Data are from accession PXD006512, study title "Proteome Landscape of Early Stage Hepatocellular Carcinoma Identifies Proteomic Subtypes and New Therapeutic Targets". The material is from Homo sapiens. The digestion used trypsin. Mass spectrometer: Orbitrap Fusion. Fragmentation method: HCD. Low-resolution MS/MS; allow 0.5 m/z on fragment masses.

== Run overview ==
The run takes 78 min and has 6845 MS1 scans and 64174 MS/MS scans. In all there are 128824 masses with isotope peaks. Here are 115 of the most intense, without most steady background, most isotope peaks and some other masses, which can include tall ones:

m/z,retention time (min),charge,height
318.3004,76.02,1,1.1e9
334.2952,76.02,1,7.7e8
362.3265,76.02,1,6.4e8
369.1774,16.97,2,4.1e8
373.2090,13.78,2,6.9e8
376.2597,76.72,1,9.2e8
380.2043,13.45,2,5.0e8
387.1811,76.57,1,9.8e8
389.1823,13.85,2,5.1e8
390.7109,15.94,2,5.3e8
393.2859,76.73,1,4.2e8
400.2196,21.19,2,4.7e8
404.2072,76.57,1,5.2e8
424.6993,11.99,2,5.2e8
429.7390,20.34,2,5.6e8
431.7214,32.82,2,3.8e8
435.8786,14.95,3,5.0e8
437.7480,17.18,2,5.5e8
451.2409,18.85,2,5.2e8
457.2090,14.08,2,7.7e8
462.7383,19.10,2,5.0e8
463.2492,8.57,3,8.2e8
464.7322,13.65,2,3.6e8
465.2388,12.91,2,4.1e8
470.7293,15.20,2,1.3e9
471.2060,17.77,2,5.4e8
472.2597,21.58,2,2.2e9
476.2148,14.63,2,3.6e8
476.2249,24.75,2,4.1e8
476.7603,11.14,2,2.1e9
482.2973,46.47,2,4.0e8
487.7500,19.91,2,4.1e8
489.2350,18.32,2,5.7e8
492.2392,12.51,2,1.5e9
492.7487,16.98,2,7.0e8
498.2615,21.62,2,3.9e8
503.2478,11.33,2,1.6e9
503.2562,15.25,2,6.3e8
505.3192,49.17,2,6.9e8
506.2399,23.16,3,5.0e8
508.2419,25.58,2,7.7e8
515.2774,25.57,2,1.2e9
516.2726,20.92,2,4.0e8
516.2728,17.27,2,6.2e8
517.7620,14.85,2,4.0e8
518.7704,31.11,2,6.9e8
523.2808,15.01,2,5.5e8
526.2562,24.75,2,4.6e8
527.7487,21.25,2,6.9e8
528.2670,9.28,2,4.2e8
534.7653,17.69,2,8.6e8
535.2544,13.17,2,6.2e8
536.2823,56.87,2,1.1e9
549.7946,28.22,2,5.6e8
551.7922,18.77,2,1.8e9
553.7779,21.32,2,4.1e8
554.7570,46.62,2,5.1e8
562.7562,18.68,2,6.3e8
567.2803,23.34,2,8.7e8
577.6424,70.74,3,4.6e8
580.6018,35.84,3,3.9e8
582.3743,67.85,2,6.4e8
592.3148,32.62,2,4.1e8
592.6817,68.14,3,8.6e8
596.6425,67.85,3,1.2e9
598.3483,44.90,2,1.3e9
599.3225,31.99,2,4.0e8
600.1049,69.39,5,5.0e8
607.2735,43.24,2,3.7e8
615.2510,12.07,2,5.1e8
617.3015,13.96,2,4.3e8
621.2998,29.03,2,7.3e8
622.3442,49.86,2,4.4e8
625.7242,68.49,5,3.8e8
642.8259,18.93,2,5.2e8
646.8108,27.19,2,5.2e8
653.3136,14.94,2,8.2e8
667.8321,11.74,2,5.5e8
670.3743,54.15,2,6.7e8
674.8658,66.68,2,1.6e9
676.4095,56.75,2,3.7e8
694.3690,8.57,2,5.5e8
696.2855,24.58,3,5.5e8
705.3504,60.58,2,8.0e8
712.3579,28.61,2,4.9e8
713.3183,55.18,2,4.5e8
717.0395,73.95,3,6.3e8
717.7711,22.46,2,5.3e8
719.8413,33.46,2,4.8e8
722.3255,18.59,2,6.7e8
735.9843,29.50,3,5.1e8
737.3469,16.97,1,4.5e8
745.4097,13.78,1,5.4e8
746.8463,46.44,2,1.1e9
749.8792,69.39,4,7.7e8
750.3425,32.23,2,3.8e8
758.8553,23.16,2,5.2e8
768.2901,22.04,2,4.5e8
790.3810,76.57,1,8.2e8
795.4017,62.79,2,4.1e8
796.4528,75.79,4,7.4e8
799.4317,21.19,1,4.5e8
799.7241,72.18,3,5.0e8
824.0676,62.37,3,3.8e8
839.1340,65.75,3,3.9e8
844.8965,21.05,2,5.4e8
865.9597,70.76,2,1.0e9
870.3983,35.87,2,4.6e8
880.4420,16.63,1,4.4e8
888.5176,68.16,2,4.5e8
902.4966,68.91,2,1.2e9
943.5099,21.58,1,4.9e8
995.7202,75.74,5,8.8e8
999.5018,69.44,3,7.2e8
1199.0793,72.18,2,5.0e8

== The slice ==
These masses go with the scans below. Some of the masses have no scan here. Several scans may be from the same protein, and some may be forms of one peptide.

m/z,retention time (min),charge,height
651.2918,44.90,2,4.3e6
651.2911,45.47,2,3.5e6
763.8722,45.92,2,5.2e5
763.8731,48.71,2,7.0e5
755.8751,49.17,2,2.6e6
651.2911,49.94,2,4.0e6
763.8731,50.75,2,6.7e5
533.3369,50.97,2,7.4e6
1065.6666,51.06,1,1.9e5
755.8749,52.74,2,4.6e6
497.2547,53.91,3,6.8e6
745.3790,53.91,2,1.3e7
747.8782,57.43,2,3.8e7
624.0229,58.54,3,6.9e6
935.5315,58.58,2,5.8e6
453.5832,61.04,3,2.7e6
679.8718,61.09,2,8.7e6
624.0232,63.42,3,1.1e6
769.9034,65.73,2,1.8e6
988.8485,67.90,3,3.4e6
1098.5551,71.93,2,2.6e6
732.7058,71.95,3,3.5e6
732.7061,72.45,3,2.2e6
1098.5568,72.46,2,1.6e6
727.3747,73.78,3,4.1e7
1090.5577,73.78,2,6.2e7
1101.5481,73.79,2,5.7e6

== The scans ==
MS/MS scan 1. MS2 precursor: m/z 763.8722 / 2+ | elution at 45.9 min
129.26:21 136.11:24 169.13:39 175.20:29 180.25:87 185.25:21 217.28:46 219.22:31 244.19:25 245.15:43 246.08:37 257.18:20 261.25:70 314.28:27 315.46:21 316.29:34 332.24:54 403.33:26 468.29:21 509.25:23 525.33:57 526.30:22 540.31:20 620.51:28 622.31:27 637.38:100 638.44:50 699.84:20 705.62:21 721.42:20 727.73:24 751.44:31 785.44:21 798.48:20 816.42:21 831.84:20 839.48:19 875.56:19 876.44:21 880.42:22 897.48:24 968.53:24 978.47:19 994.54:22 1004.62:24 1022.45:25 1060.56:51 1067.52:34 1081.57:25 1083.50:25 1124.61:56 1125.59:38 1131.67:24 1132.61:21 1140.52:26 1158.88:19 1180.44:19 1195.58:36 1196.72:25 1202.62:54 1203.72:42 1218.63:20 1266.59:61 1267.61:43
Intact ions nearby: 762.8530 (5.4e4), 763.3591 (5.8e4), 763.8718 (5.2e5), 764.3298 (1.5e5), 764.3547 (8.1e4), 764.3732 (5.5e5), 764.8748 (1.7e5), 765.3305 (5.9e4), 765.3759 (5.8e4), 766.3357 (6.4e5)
Annotation: [(468.29, "y4"), (525.33, "y5 +G"), (897.48, "y8 +QMI"), (1067.52, "y10 +GL"), (1124.61, "y11 +G"), (1195.58, "y12 +A"), (1266.59, "y13 +A"), (261.25, "b2 +IM(+15.99)"), (332.24, "b3 +A"), (403.33, "b4 +A"), (129.26, "y1-H2O"), (880.42, "y8-NH3"), (314.28, "b3-H2O"), (526.30, "y5 isotope"), (1125.59, "y11 isotope"), (1196.72, "y12 isotope"), (1267.61, "y13 isotope")]
Ranked matches:
1. IM(+15.99)AAGGLQMIGSM(+15.99)SK - high, 95%
2. IM(+15.99)AAGGLQM(+15.99)IGSMSK - very low, 5%
Protein: Alanine--glyoxylate aminotransferase (AGXT, P21549)

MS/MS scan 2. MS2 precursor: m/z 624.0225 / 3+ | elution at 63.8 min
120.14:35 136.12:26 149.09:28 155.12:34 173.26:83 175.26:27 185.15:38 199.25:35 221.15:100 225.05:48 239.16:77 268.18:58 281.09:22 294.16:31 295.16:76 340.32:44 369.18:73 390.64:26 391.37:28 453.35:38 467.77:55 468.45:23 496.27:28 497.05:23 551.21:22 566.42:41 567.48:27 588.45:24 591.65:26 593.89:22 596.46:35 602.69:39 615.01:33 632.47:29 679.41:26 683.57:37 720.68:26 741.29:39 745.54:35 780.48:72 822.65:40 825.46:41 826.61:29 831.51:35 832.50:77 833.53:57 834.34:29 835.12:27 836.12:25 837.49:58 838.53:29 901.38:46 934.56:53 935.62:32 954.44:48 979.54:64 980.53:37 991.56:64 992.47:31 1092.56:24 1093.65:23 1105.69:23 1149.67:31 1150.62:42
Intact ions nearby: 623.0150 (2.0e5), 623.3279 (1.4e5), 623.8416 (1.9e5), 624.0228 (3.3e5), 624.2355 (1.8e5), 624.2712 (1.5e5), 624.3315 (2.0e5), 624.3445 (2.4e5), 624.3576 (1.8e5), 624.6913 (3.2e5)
Annotation: [(175.26, "y1 +R"), (369.18, "y3 +PP"), (185.15, "y3++"), (596.46, "y5 +NL"), (780.48, "y7 +PS"), (837.49, "y8 +G"), (934.56, "y9 +P"), (467.77, "y9++"), (991.56, "y10 +G"), (496.27, "y10++"), (838.53, "y8 isotope"), (935.62, "y9 isotope"), (992.47, "y10 isotope")]
Ranked matches:
1. SIPNQLLLGPGPSNLPPR - very high, 99%
Protein: Alanine--glyoxylate aminotransferase (AGXT, P21549)

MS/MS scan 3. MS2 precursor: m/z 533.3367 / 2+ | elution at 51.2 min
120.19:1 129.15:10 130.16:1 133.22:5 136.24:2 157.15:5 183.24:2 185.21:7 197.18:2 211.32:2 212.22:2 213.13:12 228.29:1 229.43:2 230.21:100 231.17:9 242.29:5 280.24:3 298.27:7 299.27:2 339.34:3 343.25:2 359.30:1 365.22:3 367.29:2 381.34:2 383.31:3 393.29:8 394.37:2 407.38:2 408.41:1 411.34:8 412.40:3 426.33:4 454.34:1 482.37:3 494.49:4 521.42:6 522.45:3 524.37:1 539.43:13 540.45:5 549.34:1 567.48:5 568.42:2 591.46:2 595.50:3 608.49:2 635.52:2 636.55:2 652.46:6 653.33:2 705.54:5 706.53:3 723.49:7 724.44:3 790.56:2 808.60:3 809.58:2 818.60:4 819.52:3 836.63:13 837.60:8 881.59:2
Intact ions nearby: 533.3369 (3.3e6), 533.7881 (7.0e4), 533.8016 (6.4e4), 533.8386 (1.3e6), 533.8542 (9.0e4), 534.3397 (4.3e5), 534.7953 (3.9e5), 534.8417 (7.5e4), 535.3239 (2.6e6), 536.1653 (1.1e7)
Annotation: [(133.22, "y1 +N"), (230.21, "y2 +P"), (343.25, "y3 +I"), (185.21, "b2 +AL"), (298.27, "b3 +L"), (426.33, "b4 +K"), (636.55, "b6 +PL"), (723.49, "b7 +S"), (836.63, "b8 +I"), (213.13, "y2-NH3"), (280.24, "b3-H2O"), (705.54, "b7-H2O"), (818.60, "b8-H2O"), (157.15, "a2"), (608.49, "a6"), (808.60, "a8"), (724.44, "b7 isotope"), (837.60, "b8 isotope")]
Ranked matches:
1. ALLKPLSIPN - high, 95%
Protein: Alanine--glyoxylate aminotransferase (AGXT, P21549)

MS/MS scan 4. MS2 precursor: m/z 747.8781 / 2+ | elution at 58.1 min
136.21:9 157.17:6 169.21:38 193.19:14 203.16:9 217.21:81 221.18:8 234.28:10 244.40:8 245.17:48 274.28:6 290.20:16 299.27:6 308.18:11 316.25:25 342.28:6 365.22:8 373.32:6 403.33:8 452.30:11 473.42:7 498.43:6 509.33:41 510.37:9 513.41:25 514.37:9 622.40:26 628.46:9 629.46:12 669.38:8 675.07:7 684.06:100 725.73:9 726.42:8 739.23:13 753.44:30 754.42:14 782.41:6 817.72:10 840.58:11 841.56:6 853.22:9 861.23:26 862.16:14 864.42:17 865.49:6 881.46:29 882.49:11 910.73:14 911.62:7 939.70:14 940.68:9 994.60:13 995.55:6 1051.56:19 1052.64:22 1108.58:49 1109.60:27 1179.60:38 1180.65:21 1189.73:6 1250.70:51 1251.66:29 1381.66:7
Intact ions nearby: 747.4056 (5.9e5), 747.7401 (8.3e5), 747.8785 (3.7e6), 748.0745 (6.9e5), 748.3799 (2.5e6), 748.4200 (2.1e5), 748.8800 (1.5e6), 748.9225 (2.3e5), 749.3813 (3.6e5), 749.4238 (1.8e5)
Annotation: [(234.28, "y2 +SK"), (365.22, "y3 +M"), (452.30, "y4 +S"), (509.33, "y5 +G"), (622.40, "y6 +I"), (753.44, "y7 +M"), (881.46, "y8 +Q"), (994.60, "y9 +L"), (1051.56, "y10 +G"), (1108.58, "y11 +G"), (1179.60, "y12 +A"), (1250.70, "y13 +A"), (1381.66, "y14 +M"), (245.17, "b2 +IM"), (316.25, "b3 +A"), (864.42, "y8-NH3"), (299.27, "b3-NH3"), (217.21, "a2"), (473.42, "a6"), (739.23, "p-H2O++"), (510.37, "y5 isotope"), (754.42, "y7 isotope"), (865.49, "y8-NH3 isotope"), (882.49, "y8 isotope"), (995.55, "y9 isotope"), (1109.60, "y11 isotope"), (1180.65, "y12 isotope"), (1251.66, "y13 isotope")]
Ranked matches:
1. IMAAGGLQMIGSMSK - very high, 99%
Protein: Alanine--glyoxylate aminotransferase (AGXT, P21549)

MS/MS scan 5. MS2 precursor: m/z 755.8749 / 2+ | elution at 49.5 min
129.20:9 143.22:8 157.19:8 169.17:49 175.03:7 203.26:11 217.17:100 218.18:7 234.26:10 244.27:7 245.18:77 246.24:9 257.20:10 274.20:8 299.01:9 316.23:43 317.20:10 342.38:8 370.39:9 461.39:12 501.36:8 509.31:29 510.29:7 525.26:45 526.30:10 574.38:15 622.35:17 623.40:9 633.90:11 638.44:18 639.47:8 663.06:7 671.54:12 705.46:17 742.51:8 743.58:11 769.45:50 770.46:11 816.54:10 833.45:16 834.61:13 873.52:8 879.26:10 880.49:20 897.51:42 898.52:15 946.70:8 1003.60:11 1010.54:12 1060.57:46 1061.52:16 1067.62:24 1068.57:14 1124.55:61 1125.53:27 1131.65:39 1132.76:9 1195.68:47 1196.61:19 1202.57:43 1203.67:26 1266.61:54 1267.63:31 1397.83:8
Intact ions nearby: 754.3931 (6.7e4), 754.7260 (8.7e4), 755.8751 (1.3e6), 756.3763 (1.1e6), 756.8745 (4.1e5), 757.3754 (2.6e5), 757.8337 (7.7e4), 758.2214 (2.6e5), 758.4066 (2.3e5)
Against scan 1, the neutral mass is about 15.99 Da lighter. Recurring here: that scan's y5, y8, y10, y11, y12 and y13. Moved by the same mass: scan 1's b2 to 245.18, b3 to 316.23.
Annotation: [(234.26, "y2 +SK"), (525.26, "y5 +GSM(+15.99)"), (638.44, "y6 +I"), (769.45, "y7 +M"), (897.51, "y8 +Q"), (1010.54, "y9 +L"), (1067.62, "y10 +G"), (1124.55, "y11 +G"), (1195.68, "y12 +A"), (1266.61, "y13 +A"), (633.90, "y13++"), (1397.83, "y14 +M"), (245.18, "b2 +IM"), (316.23, "b3 +A"), (501.36, "b6 +AGG"), (742.51, "b8 +LQ"), (873.52, "b9 +M"), (129.20, "y1-H2O"), (880.49, "y8-NH3"), (217.17, "a2"), (526.30, "y5 isotope"), (639.47, "y6 isotope"), (770.46, "y7 isotope"), (898.52, "y8 isotope"), (1068.57, "y10 isotope"), (1125.53, "y11 isotope"), (1196.61, "y12 isotope"), (1267.63, "y13 isotope")]
Ranked matches:
1. IMAAGGLQMIGSM(+15.99)SK - high, 90%
2. IMAAGGLQM(+15.99)IGSMSK - very low, 10%
Protein: Alanine--glyoxylate aminotransferase (AGXT, P21549)

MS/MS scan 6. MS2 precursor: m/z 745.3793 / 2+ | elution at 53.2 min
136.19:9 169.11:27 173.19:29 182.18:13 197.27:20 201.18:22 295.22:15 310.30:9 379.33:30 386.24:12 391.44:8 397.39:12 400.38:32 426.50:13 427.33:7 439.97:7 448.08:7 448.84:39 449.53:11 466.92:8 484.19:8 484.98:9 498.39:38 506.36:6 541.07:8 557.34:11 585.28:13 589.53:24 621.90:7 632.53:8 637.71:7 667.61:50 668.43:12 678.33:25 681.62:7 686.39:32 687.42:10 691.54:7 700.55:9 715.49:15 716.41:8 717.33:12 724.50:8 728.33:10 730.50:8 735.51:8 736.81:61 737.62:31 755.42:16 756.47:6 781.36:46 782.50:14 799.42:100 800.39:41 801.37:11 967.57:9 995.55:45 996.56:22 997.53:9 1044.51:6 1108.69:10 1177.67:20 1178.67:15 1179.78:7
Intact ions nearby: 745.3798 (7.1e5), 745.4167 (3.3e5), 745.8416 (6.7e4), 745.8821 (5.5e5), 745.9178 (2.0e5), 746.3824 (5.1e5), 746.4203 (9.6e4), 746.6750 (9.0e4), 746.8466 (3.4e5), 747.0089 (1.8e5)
Annotation: [(182.18, "y1 +Y"), (295.22, "y2 +L"), (691.54, "y6"), (448.08, "b3 +M(+15.99)YH"), (585.28, "b4 +H"), (686.39, "b5 +T"), (799.42, "b6 +I"), (400.38, "b6++"), (448.84, "b7++ +P"), (995.55, "b8 +V"), (498.39, "b8++"), (1108.69, "b9 +I"), (781.36, "b6-H2O"), (1177.67, "b10-H2O"), (557.34, "a4"), (967.57, "a8"), (736.81, "p-H2O++"), (136.19, "imm(Y)"), (687.42, "b5 isotope"), (782.50, "b6-H2O isotope"), (800.39, "b6 isotope"), (996.56, "b8 isotope"), (1178.67, "b10-H2O isotope")]
Ranked matches:
1. M(+15.99)YHHTIPVISLY - very high, 99%
Protein: Alanine--glyoxylate aminotransferase (AGXT, P21549)

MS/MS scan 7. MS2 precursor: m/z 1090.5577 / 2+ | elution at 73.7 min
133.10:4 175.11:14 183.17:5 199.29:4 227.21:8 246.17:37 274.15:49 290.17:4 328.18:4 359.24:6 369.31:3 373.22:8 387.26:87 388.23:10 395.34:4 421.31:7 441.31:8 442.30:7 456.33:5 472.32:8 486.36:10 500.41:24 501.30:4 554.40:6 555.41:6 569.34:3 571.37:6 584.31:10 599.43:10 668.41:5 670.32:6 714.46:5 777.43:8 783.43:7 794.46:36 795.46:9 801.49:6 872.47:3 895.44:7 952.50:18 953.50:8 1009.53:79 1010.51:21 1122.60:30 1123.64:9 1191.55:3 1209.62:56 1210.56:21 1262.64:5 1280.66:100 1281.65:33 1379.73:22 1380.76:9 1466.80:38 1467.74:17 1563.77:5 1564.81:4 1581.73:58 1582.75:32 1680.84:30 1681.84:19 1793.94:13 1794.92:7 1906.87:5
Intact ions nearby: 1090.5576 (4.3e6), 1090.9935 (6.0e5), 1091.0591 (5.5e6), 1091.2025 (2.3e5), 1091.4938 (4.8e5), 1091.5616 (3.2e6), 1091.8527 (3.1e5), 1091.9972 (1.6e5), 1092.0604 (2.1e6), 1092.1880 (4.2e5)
Annotation: [(175.11, "y1 +R"), (290.17, "y2 +D"), (421.31, "y3 +M"), (584.31, "y4 +Y"), (794.46, "y6 +PL"), (895.44, "y7 +T"), (952.50, "y8 +G"), (1009.53, "y9 +G"), (1122.60, "y10 +L"), (1209.62, "y11 +S"), (1280.66, "y12 +A"), (1379.73, "y13 +V"), (1466.80, "y14 +S"), (1581.73, "y15 +D"), (1680.84, "y16 +V"), (1793.94, "y17 +L"), (274.15, "b2 +C(+57.02)L"), (387.26, "b3 +L"), (500.41, "b4 +L"), (599.43, "b5 +V"), (714.46, "b6 +D"), (801.49, "b7 +S"), (777.43, "y6-NH3"), (1191.55, "y11-H2O"), (1262.64, "y12-H2O"), (1563.77, "y15-H2O"), (369.31, "b3-H2O"), (783.43, "b7-H2O"), (133.10, "a1"), (246.17, "a2"), (359.24, "a3"), (472.32, "a4"), (571.37, "a5"), (872.47, "a8"), (388.23, "b3 isotope"), (501.30, "b4 isotope"), (795.46, "y6 isotope"), (1010.51, "y9 isotope"), (1123.64, "y10 isotope"), (1210.56, "y11 isotope"), (1281.65, "y12 isotope"), (1380.76, "y13 isotope"), (1467.74, "y14 isotope"), (1582.75, "y15 isotope"), (1681.84, "y16 isotope"), (1794.92, "y17 isotope")]
Ranked matches:
1. C(+57.02)LLLVDSVASLGGTPLYMDR - very high, 99%
Protein: Alanine--glyoxylate aminotransferase (AGXT, P21549)

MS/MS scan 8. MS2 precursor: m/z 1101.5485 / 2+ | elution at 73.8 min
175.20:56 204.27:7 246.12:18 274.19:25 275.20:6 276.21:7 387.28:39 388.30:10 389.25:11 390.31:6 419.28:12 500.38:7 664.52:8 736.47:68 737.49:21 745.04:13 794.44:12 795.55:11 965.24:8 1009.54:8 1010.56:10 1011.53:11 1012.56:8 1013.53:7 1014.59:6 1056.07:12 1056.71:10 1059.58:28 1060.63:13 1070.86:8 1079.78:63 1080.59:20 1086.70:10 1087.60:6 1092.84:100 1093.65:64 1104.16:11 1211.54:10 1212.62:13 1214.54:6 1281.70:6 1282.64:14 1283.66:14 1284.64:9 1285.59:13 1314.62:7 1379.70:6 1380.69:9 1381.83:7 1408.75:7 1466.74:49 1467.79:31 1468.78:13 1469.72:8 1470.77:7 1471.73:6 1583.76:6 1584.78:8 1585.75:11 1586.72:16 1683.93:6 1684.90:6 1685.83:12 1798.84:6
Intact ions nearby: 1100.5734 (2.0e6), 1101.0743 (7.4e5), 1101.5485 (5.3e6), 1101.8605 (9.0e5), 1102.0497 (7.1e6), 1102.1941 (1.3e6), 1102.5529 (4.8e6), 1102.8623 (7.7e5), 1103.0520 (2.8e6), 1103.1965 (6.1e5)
Annotation: [(175.20, "y1 +R"), (794.44, "y6"), (1009.54, "y9 +GGT"), (1379.70, "y13"), (1466.74, "y14 +S"), (965.24, "y18++"), (274.19, "b2 +C(+57.02)L"), (387.28, "b3 +L"), (500.38, "b4 +L"), (736.47, "b6 +VD(+21.98)"), (1408.75, "b14"), (1585.75, "y15-H2O"), (1586.72, "y15-NH3"), (1685.83, "y16-NH3"), (1798.84, "y17-NH3"), (246.12, "a2"), (1092.84, "p-H2O++"), (388.30, "b3 isotope"), (737.49, "b6 isotope"), (1467.79, "y14 isotope")]
Ranked matches:
1. C(+57.02)LLLVDSVASLGGTPLYMDR with a sodium ion in place of a proton (+21.982 Da); the site is not settled - low, 40%
2. another sequence or form - low, 60%
Protein: Alanine--glyoxylate aminotransferase (AGXT, P21549), if the peptide is right

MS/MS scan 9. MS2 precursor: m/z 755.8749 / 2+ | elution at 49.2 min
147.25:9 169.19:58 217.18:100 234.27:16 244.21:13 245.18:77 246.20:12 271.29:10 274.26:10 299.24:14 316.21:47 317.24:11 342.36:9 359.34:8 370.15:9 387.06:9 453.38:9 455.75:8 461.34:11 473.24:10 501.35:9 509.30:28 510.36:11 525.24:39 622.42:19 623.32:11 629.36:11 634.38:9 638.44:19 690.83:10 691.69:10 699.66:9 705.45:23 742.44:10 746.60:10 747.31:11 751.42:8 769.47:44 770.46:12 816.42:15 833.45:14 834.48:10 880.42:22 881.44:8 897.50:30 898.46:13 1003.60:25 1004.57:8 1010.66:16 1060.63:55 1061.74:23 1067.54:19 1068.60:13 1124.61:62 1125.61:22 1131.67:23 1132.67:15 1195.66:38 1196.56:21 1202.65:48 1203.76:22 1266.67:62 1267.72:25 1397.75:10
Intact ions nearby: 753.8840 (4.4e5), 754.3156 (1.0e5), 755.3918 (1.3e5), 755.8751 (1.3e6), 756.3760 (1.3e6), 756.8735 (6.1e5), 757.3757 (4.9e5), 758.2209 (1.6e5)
The same precursor as scan 5 and at about the same time. The peaks in common include scan 5's y7, y8, y9, y10, y11, y12, y13 and y14.
Annotation: [(147.25, "y1 +K"), (234.27, "y2 +S"), (525.24, "y5 +GSM(+15.99)"), (638.44, "y6 +I"), (769.47, "y7 +M"), (897.50, "y8 +Q"), (1010.66, "y9 +L"), (1067.54, "y10 +G"), (1124.61, "y11 +G"), (1195.66, "y12 +A"), (1266.67, "y13 +A"), (1397.75, "y14 +M"), (699.66, "y14++"), (245.18, "b2 +IM"), (316.21, "b3 +A"), (501.35, "b6 +AGG"), (742.44, "b8 +LQ"), (751.42, "y7-H2O"), (880.42, "y8-NH3"), (217.18, "a2"), (359.34, "a4"), (473.24, "a6"), (770.46, "y7 isotope"), (881.44, "y8-NH3 isotope"), (898.46, "y8 isotope"), (1068.60, "y10 isotope"), (1125.61, "y11 isotope"), (1196.56, "y12 isotope"), (1267.72, "y13 isotope")]
Ranked matches:
1. IMAAGGLQMIGSM(+15.99)SK - moderate, 80%
2. IMAAGGLQM(+15.99)IGSMSK - very low, 20%
Protein: Alanine--glyoxylate aminotransferase (AGXT, P21549)

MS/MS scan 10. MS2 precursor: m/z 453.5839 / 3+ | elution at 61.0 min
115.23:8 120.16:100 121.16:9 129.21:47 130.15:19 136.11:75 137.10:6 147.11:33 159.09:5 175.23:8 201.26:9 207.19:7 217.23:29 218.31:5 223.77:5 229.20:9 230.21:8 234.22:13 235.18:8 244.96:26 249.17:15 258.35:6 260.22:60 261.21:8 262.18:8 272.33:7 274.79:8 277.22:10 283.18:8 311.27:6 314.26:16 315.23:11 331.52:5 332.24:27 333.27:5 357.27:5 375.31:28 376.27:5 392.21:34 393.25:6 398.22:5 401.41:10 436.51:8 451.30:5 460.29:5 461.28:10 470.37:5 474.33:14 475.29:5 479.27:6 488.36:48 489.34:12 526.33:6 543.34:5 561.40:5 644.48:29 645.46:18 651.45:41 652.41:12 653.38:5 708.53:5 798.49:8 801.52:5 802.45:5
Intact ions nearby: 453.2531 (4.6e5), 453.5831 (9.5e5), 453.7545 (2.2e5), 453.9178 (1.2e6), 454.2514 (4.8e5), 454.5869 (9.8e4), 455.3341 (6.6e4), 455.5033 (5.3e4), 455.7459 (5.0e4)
Annotation: [(147.11, "y1 +K"), (260.22, "y2 +I"), (375.31, "y3 +D"), (488.36, "y4 +L"), (244.96, "y4++"), (651.45, "y5 +Y"), (798.49, "y6 +F"), (474.33, "b4"), (561.40, "b5 +S"), (708.53, "b6 +F"), (436.51, "b7++ +Y"), (129.21, "y1-H2O"), (357.27, "y3-H2O"), (470.37, "y4-H2O"), (543.34, "b5-H2O"), (120.16, "imm(F)"), (136.11, "imm(Y)"), (376.27, "y3 isotope"), (475.29, "b4 isotope"), (489.34, "y4 isotope"), (652.41, "y5 isotope")]
Ranked matches:
1. TKPFSFYLDIK - very high, 99%
Protein: Alanine--glyoxylate aminotransferase (AGXT, P21549)

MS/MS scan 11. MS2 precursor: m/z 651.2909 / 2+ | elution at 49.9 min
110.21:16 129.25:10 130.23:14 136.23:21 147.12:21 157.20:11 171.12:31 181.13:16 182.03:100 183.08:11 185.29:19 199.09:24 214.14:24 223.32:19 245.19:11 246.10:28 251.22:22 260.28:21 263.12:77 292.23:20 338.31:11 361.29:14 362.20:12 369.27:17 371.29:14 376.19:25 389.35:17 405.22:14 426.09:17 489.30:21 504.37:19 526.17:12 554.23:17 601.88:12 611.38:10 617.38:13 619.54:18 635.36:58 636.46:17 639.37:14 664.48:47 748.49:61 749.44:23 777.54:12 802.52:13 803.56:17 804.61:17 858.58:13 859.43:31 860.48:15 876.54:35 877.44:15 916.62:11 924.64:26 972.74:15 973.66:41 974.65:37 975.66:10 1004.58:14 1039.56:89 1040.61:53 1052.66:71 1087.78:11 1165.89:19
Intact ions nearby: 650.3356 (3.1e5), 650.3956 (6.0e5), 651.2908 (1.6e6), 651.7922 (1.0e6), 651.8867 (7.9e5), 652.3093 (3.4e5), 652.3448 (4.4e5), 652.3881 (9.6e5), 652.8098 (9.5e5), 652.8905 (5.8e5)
Annotation: [(147.12, "y1 +K"), (260.28, "y2 +I"), (389.35, "y3 +E"), (504.37, "y4 +D"), (635.36, "y5 +M"), (748.49, "y6 +I"), (876.54, "y7 +Q"), (1039.56, "y8 +Y"), (263.12, "b2 +DM(+15.99)"), (426.09, "b3 +Y"), (554.23, "b4 +Q"), (129.25, "y1-H2O"), (371.29, "y3-H2O"), (617.38, "y5-H2O"), (859.43, "y7-NH3"), (245.19, "b2-H2O"), (526.17, "a4"), (639.37, "a5"), (136.23, "imm(Y)"), (636.46, "y5 isotope"), (749.44, "y6 isotope"), (860.48, "y7-NH3 isotope"), (877.44, "y7 isotope"), (1040.61, "y8 isotope")]
Ranked matches:
1. DM(+15.99)YQIMDEIK - very high, 99%
Protein: Alanine--glyoxylate aminotransferase (AGXT, P21549)

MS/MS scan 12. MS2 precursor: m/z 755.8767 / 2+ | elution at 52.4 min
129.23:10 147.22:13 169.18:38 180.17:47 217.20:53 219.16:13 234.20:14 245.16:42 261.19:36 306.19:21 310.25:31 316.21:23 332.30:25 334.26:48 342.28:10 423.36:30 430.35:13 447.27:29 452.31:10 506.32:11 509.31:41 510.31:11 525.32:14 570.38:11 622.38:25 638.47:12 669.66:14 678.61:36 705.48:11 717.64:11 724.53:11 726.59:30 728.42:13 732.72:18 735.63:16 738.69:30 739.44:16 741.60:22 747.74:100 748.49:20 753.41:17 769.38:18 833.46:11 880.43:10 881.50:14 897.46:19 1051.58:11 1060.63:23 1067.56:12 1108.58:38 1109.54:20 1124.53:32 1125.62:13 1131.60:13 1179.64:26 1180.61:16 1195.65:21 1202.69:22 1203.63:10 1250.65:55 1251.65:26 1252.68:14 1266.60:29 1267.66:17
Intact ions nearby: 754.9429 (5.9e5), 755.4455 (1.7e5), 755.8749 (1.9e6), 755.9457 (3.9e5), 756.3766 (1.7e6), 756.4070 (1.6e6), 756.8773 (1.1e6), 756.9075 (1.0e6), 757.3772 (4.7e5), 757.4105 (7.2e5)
The same precursor as scan 5, but 3 min later. A modification may sit on another residue here, which would move the fragments between the two sites. Recurring here: that scan's b3, y2, y7, y8, y10, y11, y12 and y13.
Annotation: [(147.22, "y1 +K"), (234.20, "y2 +S"), (452.31, "y4 +SM"), (509.31, "y5 +G"), (622.38, "y6 +I"), (769.38, "y7 +M(+15.99)"), (897.46, "y8 +Q"), (1067.56, "y10 +GL"), (1124.53, "y11 +G"), (1195.65, "y12 +A"), (1266.60, "y13 +A"), (245.16, "b2 +IM"), (316.21, "b3 +A"), (129.23, "y1-H2O"), (880.43, "y8-NH3"), (217.20, "a2"), (747.74, "p-NH3++"), (510.31, "y5 isotope"), (1125.62, "y11 isotope"), (1267.66, "y13 isotope")]
Ranked matches:
1. IMAAGGLQM(+15.99)IGSMSK - moderate, 80%
2. IM(+15.99)AAGGLQMIGSMSK - very low, 15%
Protein: Alanine--glyoxylate aminotransferase (AGXT, P21549)

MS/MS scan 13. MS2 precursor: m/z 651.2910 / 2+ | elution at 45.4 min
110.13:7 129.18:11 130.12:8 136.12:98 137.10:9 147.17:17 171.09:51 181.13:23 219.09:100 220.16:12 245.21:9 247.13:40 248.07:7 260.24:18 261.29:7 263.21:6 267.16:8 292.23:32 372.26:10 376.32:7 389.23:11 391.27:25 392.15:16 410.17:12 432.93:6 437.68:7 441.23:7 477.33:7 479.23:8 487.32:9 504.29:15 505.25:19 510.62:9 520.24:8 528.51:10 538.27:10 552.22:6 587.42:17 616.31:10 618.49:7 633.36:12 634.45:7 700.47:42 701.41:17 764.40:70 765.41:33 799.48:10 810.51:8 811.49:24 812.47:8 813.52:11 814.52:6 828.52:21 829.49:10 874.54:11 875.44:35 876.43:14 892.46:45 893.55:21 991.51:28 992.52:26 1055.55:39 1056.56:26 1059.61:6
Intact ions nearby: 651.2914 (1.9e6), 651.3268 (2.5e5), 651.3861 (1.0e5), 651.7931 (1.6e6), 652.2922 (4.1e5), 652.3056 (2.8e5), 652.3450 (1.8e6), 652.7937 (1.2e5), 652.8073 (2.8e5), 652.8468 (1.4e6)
Same precursor as scan 11, but 4 min earlier. A modification may sit on another residue here, which would move the fragments between the two sites. Shared peaks include scan 11's y1, y2, y3 and y4.
Annotation: [(147.17, "y1 +K"), (260.24, "y2 +I"), (389.23, "y3 +E"), (504.29, "y4 +D"), (764.40, "y6 +IM(+15.99)"), (892.46, "y7 +Q"), (1055.55, "y8 +Y"), (528.51, "y8++"), (247.13, "b2 +DM"), (410.17, "b3 +Y"), (538.27, "b4 +Q"), (129.18, "y1-H2O"), (372.26, "y3-NH3"), (487.32, "y4-NH3"), (875.44, "y7-NH3"), (520.24, "b4-H2O"), (219.09, "a2"), (633.36, "y5-H2O or b5-H2O"), (136.12, "imm(Y)"), (765.41, "y6 isotope"), (876.43, "y7-NH3 isotope"), (893.55, "y7 isotope"), (1056.56, "y8 isotope")]
Ranked matches:
1. DMYQIM(+15.99)DEIK - very high, 99%
Protein: Alanine--glyoxylate aminotransferase (AGXT, P21549)

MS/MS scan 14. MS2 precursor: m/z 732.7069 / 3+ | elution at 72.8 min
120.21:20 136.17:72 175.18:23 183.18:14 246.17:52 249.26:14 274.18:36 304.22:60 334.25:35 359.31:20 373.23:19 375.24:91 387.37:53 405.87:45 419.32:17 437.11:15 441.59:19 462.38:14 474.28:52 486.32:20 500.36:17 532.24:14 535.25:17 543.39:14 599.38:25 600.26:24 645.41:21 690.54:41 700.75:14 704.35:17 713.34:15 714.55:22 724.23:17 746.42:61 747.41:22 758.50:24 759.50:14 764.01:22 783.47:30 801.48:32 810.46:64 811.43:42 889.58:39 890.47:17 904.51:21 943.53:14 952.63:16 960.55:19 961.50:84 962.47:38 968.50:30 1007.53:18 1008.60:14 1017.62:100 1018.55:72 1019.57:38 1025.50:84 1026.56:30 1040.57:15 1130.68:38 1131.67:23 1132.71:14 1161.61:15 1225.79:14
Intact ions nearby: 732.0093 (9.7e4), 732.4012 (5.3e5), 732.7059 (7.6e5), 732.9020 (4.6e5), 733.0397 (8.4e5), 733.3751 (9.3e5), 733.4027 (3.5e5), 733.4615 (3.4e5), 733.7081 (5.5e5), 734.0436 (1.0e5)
Against scan 7, the neutral mass is about 16.00 Da heavier. The peaks in common include scan 7's b2, b3, b4, b5, b6, b7 and y1. Shifted by that mass: that scan's y3 to 437.11, y4 to 600.26, y6 to 810.46, y8 to 968.50, y9 to 1025.50.
Annotation: [(175.18, "y1 +R"), (437.11, "y3 +M(+15.99)D"), (600.26, "y4 +Y"), (713.34, "y5 +L"), (810.46, "y6 +P"), (405.87, "y6++"), (968.50, "y8 +GT"), (1025.50, "y9 +G"), (1225.79, "y11 +SL"), (274.18, "b2 +C(+57.02)L"), (387.37, "b3 +L"), (500.36, "b4 +L"), (599.38, "b5 +V"), (714.55, "b6 +D"), (801.48, "b7 +S"), (486.32, "b9++ +VA"), (419.32, "y3-H2O"), (1007.53, "y9-H2O"), (783.47, "b7-H2O"), (1040.57, "b10-H2O"), (246.17, "a2"), (359.31, "a3"), (136.17, "imm(Y)"), (811.43, "y6 isotope"), (1008.60, "y9-H2O isotope"), (1026.56, "y9 isotope")]
Ranked matches:
1. C(+57.02)LLLVDSVASLGGTPLYM(+15.99)DR - very high, 99%
Protein: Alanine--glyoxylate aminotransferase (AGXT, P21549)

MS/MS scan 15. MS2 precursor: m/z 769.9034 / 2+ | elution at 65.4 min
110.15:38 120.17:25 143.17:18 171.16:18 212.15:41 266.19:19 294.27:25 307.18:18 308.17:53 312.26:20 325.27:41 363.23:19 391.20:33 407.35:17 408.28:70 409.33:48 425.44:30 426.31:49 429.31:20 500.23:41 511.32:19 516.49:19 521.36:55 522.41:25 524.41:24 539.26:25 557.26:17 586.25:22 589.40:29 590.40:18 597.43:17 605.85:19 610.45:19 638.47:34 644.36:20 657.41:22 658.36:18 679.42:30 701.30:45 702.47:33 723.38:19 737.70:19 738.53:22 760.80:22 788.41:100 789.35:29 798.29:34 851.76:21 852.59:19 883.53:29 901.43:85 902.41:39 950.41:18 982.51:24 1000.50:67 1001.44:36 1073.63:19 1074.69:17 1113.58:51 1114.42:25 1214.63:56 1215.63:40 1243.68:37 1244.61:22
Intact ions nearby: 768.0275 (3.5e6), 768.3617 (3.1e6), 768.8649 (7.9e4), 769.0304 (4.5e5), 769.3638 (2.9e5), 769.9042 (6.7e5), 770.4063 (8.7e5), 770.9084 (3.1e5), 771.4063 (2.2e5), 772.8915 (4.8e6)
Annotation: [(363.23, "y3 +C(+57.02)AL"), (500.23, "y4 +H"), (557.26, "y5 +G"), (644.36, "y6 +S"), (701.30, "y7 +G"), (788.41, "y8 +S"), (901.43, "y9 +I"), (1000.50, "y10 +V"), (1113.58, "y11 +L"), (1214.63, "y12 +T"), (212.15, "b2 +NP"), (325.27, "b3 +L"), (426.31, "b4 +T"), (638.47, "b6 +LV"), (307.18, "b3-H2O"), (308.17, "b3-NH3"), (408.28, "b4-H2O"), (521.36, "b5-H2O"), (511.32, "a5"), (610.45, "a6"), (539.26, "b5 or y5-H2O"), (982.51, "b10 or y10-H2O"), (760.80, "p-H2O++"), (110.15, "imm(H)"), (522.41, "b5-H2O isotope"), (789.35, "y8 isotope"), (902.41, "y9 isotope"), (1001.44, "y10 isotope"), (1114.42, "y11 isotope"), (1215.63, "y12 isotope")]
Ranked matches:
1. NPLTLVISGSGHC(+57.02)AL - very high, 99%
Protein: Alanine--glyoxylate aminotransferase (AGXT, P21549)

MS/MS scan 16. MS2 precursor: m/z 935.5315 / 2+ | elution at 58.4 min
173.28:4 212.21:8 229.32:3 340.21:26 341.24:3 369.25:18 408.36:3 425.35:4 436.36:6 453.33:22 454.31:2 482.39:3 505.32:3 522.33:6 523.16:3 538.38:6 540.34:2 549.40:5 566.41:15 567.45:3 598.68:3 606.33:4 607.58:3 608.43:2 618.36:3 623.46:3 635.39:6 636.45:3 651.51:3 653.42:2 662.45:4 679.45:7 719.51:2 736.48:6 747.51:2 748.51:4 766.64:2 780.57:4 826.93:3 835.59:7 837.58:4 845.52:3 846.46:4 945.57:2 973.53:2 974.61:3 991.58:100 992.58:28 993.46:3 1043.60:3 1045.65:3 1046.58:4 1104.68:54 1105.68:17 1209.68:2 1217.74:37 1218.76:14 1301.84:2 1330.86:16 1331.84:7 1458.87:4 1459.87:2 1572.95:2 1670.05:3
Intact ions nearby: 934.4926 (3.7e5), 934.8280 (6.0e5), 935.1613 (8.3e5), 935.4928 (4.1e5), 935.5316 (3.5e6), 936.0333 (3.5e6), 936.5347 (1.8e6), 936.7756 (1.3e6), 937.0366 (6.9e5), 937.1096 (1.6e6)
Same neutral mass as scan 2, in a different charge state, but 5 min earlier. Recurring here: that scan's y3, y7, y8 and y10.
Annotation: [(369.25, "y3 +PPR"), (482.39, "y4 +L"), (780.57, "y7 +PSN"), (837.58, "y8 +G"), (991.58, "y10 +GP"), (1104.68, "y11 +L"), (1217.74, "y12 +L"), (1330.86, "y13 +L"), (1458.87, "y14 +Q"), (1572.95, "y15 +N"), (1670.05, "y16 +P"), (835.59, "y16++"), (540.34, "b5"), (653.42, "b6 +L"), (766.64, "b7 +L"), (973.53, "y10-H2O"), (974.61, "y10-NH3"), (522.33, "b5-H2O"), (635.39, "b6-H2O"), (748.51, "b7-H2O"), (173.28, "a2"), (992.58, "y10 isotope"), (1105.68, "y11 isotope"), (1218.76, "y12 isotope"), (1331.84, "y13 isotope"), (1459.87, "y14 isotope")]
Ranked matches:
1. SIPNQLLLGPGPSNLPPR - very high, 99%
Protein: Alanine--glyoxylate aminotransferase (AGXT, P21549)

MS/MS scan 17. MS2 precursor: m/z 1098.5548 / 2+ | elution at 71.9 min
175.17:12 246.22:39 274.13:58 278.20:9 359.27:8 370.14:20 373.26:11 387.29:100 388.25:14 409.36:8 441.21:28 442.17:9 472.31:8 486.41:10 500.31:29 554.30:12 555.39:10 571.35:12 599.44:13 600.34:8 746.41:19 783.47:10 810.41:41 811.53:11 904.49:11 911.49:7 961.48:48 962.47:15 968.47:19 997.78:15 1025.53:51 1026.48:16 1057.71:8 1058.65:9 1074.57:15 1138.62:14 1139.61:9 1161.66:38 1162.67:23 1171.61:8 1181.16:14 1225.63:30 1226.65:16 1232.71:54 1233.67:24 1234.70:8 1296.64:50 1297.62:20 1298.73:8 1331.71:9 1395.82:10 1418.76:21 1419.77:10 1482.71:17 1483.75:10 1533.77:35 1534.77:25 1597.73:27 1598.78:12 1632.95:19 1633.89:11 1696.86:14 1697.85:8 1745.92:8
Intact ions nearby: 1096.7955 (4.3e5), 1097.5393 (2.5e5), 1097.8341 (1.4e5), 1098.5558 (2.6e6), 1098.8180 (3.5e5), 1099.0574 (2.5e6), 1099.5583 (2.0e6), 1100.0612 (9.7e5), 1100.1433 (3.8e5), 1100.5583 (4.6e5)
The same neutral mass as scan 14, at another charge. Shared peaks include scan 14's b3, b4, b5, y1, y6, y8, y9 and y11.
Annotation: [(175.17, "y1 +R"), (810.41, "y6"), (911.49, "y7 +T"), (968.47, "y8 +G"), (1025.53, "y9 +G"), (1138.62, "y10 +L"), (1225.63, "y11 +S"), (1296.64, "y12 +A"), (1395.82, "y13 +V"), (1482.71, "y14 +S"), (1597.73, "y15 +D"), (1696.86, "y16 +V"), (274.13, "b2 +C(+57.02)L"), (387.29, "b3 +L"), (500.31, "b4 +L"), (599.44, "b5 +V"), (1058.65, "b10"), (1171.61, "b11 +L"), (783.47, "b7-H2O"), (246.22, "a2"), (359.27, "a3"), (472.31, "a4"), (571.35, "a5"), (388.25, "b3 isotope"), (811.53, "y6 isotope"), (1026.48, "y9 isotope"), (1139.61, "y10 isotope"), (1226.65, "y11 isotope"), (1297.62, "y12 isotope"), (1598.78, "y15 isotope"), (1697.85, "y16 isotope")]
Ranked matches:
1. C(+57.02)LLLVDSVASLGGTPLYM(+15.99)DR - very high, 99%
Protein: Alanine--glyoxylate aminotransferase (AGXT, P21549)

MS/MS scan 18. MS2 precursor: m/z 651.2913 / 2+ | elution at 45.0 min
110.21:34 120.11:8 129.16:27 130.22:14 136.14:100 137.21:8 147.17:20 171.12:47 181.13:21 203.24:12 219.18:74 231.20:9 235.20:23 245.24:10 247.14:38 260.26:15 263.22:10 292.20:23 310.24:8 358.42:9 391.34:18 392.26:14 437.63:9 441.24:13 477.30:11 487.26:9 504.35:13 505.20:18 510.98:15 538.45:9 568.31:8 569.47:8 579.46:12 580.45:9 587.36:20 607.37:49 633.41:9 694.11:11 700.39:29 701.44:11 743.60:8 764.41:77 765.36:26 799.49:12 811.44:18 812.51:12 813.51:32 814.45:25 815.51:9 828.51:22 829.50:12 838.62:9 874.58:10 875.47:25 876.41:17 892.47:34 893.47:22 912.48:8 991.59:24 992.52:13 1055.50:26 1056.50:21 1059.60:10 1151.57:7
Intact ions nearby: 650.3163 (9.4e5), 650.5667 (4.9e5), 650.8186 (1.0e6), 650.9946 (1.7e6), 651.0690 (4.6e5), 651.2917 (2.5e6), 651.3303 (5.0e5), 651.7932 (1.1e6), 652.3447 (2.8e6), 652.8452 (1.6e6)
The same precursor as scan 13 and at about the same time. Shared peaks include scan 13's b2, y1, y2, y4, y6, y7 and y8.
Annotation: [(147.17, "y1 +K"), (260.26, "y2 +I"), (504.35, "y4 +DE"), (764.41, "y6 +IM(+15.99)"), (892.47, "y7 +Q"), (1055.50, "y8 +Y"), (247.14, "b2 +DM"), (129.16, "y1-H2O"), (487.26, "y4-NH3"), (875.47, "y7-NH3"), (219.18, "a2"), (136.14, "imm(Y)"), (765.36, "y6 isotope"), (876.41, "y7-NH3 isotope"), (893.47, "y7 isotope"), (1056.50, "y8 isotope")]
Ranked matches:
1. DMYQIM(+15.99)DEIK - very high, 99%
Protein: Alanine--glyoxylate aminotransferase (AGXT, P21549)

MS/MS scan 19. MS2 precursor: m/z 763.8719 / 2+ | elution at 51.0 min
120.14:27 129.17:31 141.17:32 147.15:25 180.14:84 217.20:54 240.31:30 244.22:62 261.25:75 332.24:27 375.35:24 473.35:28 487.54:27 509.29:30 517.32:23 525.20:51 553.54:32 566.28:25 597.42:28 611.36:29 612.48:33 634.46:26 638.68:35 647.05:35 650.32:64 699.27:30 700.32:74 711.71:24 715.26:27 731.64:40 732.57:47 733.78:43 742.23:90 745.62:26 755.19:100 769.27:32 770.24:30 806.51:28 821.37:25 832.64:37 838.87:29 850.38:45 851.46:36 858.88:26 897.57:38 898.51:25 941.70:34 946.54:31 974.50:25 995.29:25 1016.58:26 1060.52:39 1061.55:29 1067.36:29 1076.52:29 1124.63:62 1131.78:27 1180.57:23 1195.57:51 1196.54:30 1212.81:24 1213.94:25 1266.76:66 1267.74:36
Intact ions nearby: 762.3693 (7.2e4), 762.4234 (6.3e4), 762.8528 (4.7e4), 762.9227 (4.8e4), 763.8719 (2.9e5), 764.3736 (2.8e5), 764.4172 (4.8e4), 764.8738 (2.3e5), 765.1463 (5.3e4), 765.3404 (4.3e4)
Same precursor as scan 1, but 5 min later. The peaks in common include scan 1's b2, b3, y5, y8, y11, y12 and y13.
Annotation: [(147.15, "y1 +K"), (525.20, "y5"), (897.57, "y8 +QMI"), (1124.63, "y11 +GGL"), (1195.57, "y12 +A"), (1266.76, "y13 +A"), (261.25, "b2 +IM(+15.99)"), (332.24, "b3 +A"), (517.32, "b6 +AGG"), (129.17, "y1-H2O"), (375.35, "a4"), (755.19, "p-H2O++"), (898.51, "y8 isotope"), (1196.54, "y12 isotope"), (1267.74, "y13 isotope")]
Ranked matches:
1. IM(+15.99)AAGGLQMIGSM(+15.99)SK - high, 95%
2. IM(+15.99)AAGGLQM(+15.99)IGSMSK - very low, 5%
Protein: Alanine--glyoxylate aminotransferase (AGXT, P21549)

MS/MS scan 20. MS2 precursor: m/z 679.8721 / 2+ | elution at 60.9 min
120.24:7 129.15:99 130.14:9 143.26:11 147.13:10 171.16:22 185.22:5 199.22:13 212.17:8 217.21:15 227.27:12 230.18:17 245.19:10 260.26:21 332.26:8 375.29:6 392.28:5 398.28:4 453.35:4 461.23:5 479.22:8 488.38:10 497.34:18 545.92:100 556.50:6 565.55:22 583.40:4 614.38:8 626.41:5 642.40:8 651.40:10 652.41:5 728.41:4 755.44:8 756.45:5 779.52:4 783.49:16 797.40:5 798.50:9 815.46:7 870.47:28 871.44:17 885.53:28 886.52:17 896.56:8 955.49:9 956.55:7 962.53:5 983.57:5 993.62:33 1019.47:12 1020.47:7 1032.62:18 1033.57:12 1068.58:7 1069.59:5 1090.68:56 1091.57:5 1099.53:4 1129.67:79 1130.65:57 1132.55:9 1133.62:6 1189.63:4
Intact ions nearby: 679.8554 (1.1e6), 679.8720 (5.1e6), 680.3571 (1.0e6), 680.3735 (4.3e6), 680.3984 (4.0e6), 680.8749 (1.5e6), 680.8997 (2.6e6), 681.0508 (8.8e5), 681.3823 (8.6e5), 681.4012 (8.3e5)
The same neutral mass as scan 10, in a different charge state and at about the same time. Recurring here: that scan's y1, y2, y3, y4, y5 and y6.
Annotation: [(147.13, "y1 +K"), (260.26, "y2 +I"), (375.29, "y3 +D"), (488.38, "y4 +L"), (651.40, "y5 +Y"), (798.50, "y6 +F"), (885.53, "y7 +S"), (1032.62, "y8 +F"), (1129.67, "y9 +P"), (565.55, "y9++"), (230.18, "b2 +TK"), (1099.53, "b9"), (129.15, "y1-H2O"), (212.17, "b2-H2O"), (120.24, "imm(F)"), (886.52, "y7 isotope"), (1033.57, "y8 isotope"), (1130.65, "y9 isotope")]
Ranked matches:
1. TKPFSFYLDIK - very high, 99%
Protein: Alanine--glyoxylate aminotransferase (AGXT, P21549)

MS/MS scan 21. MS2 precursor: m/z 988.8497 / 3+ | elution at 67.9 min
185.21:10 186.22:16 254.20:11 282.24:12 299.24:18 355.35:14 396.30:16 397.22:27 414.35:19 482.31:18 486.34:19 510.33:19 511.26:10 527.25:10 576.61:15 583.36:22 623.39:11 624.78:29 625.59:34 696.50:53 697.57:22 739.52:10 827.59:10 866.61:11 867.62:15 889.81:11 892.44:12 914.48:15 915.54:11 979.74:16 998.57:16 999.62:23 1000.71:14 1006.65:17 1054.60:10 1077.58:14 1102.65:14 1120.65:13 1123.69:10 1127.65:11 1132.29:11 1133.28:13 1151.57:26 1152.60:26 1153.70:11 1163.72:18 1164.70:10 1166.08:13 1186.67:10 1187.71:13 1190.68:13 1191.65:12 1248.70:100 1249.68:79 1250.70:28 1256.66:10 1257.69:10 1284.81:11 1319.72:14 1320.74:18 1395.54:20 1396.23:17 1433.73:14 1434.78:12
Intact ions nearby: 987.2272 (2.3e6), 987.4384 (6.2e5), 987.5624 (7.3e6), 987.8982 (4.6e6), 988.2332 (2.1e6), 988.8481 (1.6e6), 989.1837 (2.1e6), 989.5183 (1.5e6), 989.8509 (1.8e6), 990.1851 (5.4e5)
Annotation: [(583.36, "y5"), (696.50, "y6 +I"), (1054.60, "y10"), (1151.57, "y11 +P"), (576.61, "y11++"), (1248.70, "y12 +P"), (1319.72, "y13 +A"), (1433.73, "y14 +N"), (889.81, "y25+++"), (186.22, "b2 +QG"), (299.24, "b3 +I"), (414.35, "b4 +D"), (282.24, "b3-NH3"), (396.30, "b4-H2O"), (397.22, "b4-NH3"), (510.33, "b5-NH3"), (623.39, "b6-NH3"), (697.57, "y6 isotope"), (1249.68, "y12 isotope"), (1434.78, "y14 isotope")]
Ranked matches:
1. QGIDILYSGSQK(+57.02)ALNAPPGTSLISFSDK - low, 40%
2. another sequence or form - low, 60%
Protein: Alanine--glyoxylate aminotransferase (AGXT, P21549), if the peptide is right

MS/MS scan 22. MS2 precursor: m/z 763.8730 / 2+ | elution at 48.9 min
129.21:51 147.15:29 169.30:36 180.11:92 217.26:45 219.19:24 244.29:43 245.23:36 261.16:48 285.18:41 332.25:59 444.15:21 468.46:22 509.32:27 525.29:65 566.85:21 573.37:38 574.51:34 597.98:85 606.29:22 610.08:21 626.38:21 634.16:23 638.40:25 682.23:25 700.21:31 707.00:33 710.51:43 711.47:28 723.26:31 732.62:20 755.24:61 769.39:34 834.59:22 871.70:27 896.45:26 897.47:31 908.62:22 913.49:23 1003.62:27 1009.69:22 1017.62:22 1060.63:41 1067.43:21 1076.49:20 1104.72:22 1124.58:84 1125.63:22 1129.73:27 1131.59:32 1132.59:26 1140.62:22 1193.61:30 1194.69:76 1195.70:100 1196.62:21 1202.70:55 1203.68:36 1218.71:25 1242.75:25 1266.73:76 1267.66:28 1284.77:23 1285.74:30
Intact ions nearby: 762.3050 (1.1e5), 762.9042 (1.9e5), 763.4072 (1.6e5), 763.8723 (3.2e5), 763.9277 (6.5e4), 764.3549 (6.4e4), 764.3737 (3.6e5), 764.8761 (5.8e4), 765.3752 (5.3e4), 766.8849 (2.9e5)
Same precursor as scan 1, but 3 min later. The peaks in common include that scan's b2, b3, y5, y8, y10, y11, y12 and y13.
Annotation: [(147.15, "y1 +K"), (525.29, "y5"), (638.40, "y6 +I"), (769.39, "y7 +M"), (897.47, "y8 +Q"), (1067.43, "y10 +GL"), (1124.58, "y11 +G"), (1195.70, "y12 +A"), (1266.73, "y13 +A"), (634.16, "y13++"), (261.16, "b2 +IM(+15.99)"), (332.25, "b3 +A"), (129.21, "y1-H2O"), (755.24, "p-H2O++"), (1125.63, "y11 isotope"), (1196.62, "y12 isotope"), (1267.66, "y13 isotope")]
Ranked matches:
1. IM(+15.99)AAGGLQMIGSM(+15.99)SK - very high, 98%
Protein: Alanine--glyoxylate aminotransferase (AGXT, P21549)

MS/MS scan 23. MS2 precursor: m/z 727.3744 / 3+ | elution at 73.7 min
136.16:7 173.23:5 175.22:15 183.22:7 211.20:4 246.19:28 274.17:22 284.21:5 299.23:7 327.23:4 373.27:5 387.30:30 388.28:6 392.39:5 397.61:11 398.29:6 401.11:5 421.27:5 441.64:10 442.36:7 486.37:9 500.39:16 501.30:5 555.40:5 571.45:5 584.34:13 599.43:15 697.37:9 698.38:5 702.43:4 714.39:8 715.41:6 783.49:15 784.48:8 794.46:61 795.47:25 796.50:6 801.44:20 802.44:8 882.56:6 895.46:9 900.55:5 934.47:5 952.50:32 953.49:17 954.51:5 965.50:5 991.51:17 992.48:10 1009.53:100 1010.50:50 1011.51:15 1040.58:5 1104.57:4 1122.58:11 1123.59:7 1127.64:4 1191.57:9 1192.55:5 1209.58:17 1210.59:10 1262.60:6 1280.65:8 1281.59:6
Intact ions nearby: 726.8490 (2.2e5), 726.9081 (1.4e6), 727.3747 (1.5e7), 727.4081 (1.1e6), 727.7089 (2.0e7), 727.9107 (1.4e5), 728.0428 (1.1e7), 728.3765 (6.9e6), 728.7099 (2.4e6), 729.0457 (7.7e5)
Same neutral mass as scan 7, at another charge and at about the same time. Shared peaks include scan 7's y4, y6, y7, y8, y9, y10, y11 and y12.
Annotation: [(175.22, "y1 +R"), (421.27, "y3 +MD"), (211.20, "y3++"), (584.34, "y4 +Y"), (697.37, "y5 +L"), (794.46, "y6 +P"), (895.46, "y7 +T"), (952.50, "y8 +G"), (1009.53, "y9 +G"), (1122.58, "y10 +L"), (1209.58, "y11 +S"), (1280.65, "y12 +A"), (274.17, "b2 +C(+57.02)L"), (387.30, "b3 +L"), (500.39, "b4 +L"), (599.43, "b5 +V"), (714.39, "b6 +D"), (801.44, "b7 +S"), (900.55, "b8 +V"), (486.37, "b9++ +A"), (934.47, "y8-H2O"), (991.51, "y9-H2O"), (1104.57, "y10-H2O"), (783.49, "b7-H2O"), (882.56, "b8-H2O"), (1040.58, "b10-H2O"), (246.19, "a2"), (571.45, "a5"), (136.16, "imm(Y)"), (388.28, "b3 isotope"), (501.30, "b4 isotope"), (698.38, "y5 isotope"), (784.48, "b7-H2O isotope"), (795.47, "y6 isotope"), (802.44, "b7 isotope"), (953.49, "y8 isotope"), (1010.50, "y9 isotope"), (1123.59, "y10 isotope"), (1210.59, "y11 isotope"), (1281.59, "y12 isotope")]
Ranked matches:
1. C(+57.02)LLLVDSVASLGGTPLYMDR - very high, 99%
Protein: Alanine--glyoxylate aminotransferase (AGXT, P21549)

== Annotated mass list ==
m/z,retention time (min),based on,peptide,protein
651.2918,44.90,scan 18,DMYQIM(+15.99)DEIK,AGXT
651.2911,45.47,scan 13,DMYQIM(+15.99)DEIK,AGXT
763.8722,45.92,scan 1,IM(+15.99)AAGGLQMIGSM(+15.99)SK (site uncertain),AGXT
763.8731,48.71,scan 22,IM(+15.99)AAGGLQMIGSM(+15.99)SK,AGXT
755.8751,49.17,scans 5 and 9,IMAAGGLQMIGSM(+15.99)SK (site uncertain),AGXT
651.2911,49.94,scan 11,DM(+15.99)YQIMDEIK,AGXT
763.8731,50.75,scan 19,IM(+15.99)AAGGLQMIGSM(+15.99)SK (site uncertain),AGXT
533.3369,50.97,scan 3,ALLKPLSIPN,AGXT
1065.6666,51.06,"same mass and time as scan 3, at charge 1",ALLKPLSIPN,AGXT
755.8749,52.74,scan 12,IMAAGGLQM(+15.99)IGSMSK (site uncertain),AGXT
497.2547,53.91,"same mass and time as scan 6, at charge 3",M(+15.99)YHHTIPVISLY,AGXT
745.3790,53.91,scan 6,M(+15.99)YHHTIPVISLY,AGXT
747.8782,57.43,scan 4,IMAAGGLQMIGSMSK,AGXT
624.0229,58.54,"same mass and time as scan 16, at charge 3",SIPNQLLLGPGPSNLPPR,AGXT
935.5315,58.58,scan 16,SIPNQLLLGPGPSNLPPR,AGXT
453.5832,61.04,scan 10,TKPFSFYLDIK,AGXT
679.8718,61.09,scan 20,TKPFSFYLDIK,AGXT
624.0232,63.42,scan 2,SIPNQLLLGPGPSNLPPR,AGXT
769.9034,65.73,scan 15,NPLTLVISGSGHC(+57.02)AL,AGXT
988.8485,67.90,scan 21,QGIDILYSGSQK(+57.02)ALNAPPGTSLISFSDK (only a guess),"AGXT, if the peptide is right"
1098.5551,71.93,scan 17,C(+57.02)LLLVDSVASLGGTPLYM(+15.99)DR,AGXT
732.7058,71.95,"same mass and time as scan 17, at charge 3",C(+57.02)LLLVDSVASLGGTPLYM(+15.99)DR,AGXT
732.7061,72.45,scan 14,C(+57.02)LLLVDSVASLGGTPLYM(+15.99)DR,AGXT
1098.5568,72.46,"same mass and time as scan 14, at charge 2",C(+57.02)LLLVDSVASLGGTPLYM(+15.99)DR,AGXT
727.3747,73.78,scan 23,C(+57.02)LLLVDSVASLGGTPLYMDR,AGXT
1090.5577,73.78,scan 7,C(+57.02)LLLVDSVASLGGTPLYMDR,AGXT
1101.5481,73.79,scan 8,"C(+57.02)LLLVDSVASLGGTPLYMDR plus a sodium ion in place of a proton (+21.982 Da), site not determined (only a guess)","AGXT, if the peptide is right"

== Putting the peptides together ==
- Scans 1, 2, 3, 4, 5, 6, 7, 9, 10, 11, 12, 13, 14, 15, 16, 17, 18, 19, 20, 22 and 23: 8 peptides of Alanine--glyoxylate aminotransferase (AGXT, P21549). These scans cover residues 13-61, 72-86, 178-197, 235-245 and 259-270 of its 392 residues. Scans 8 and 21 may belong here too.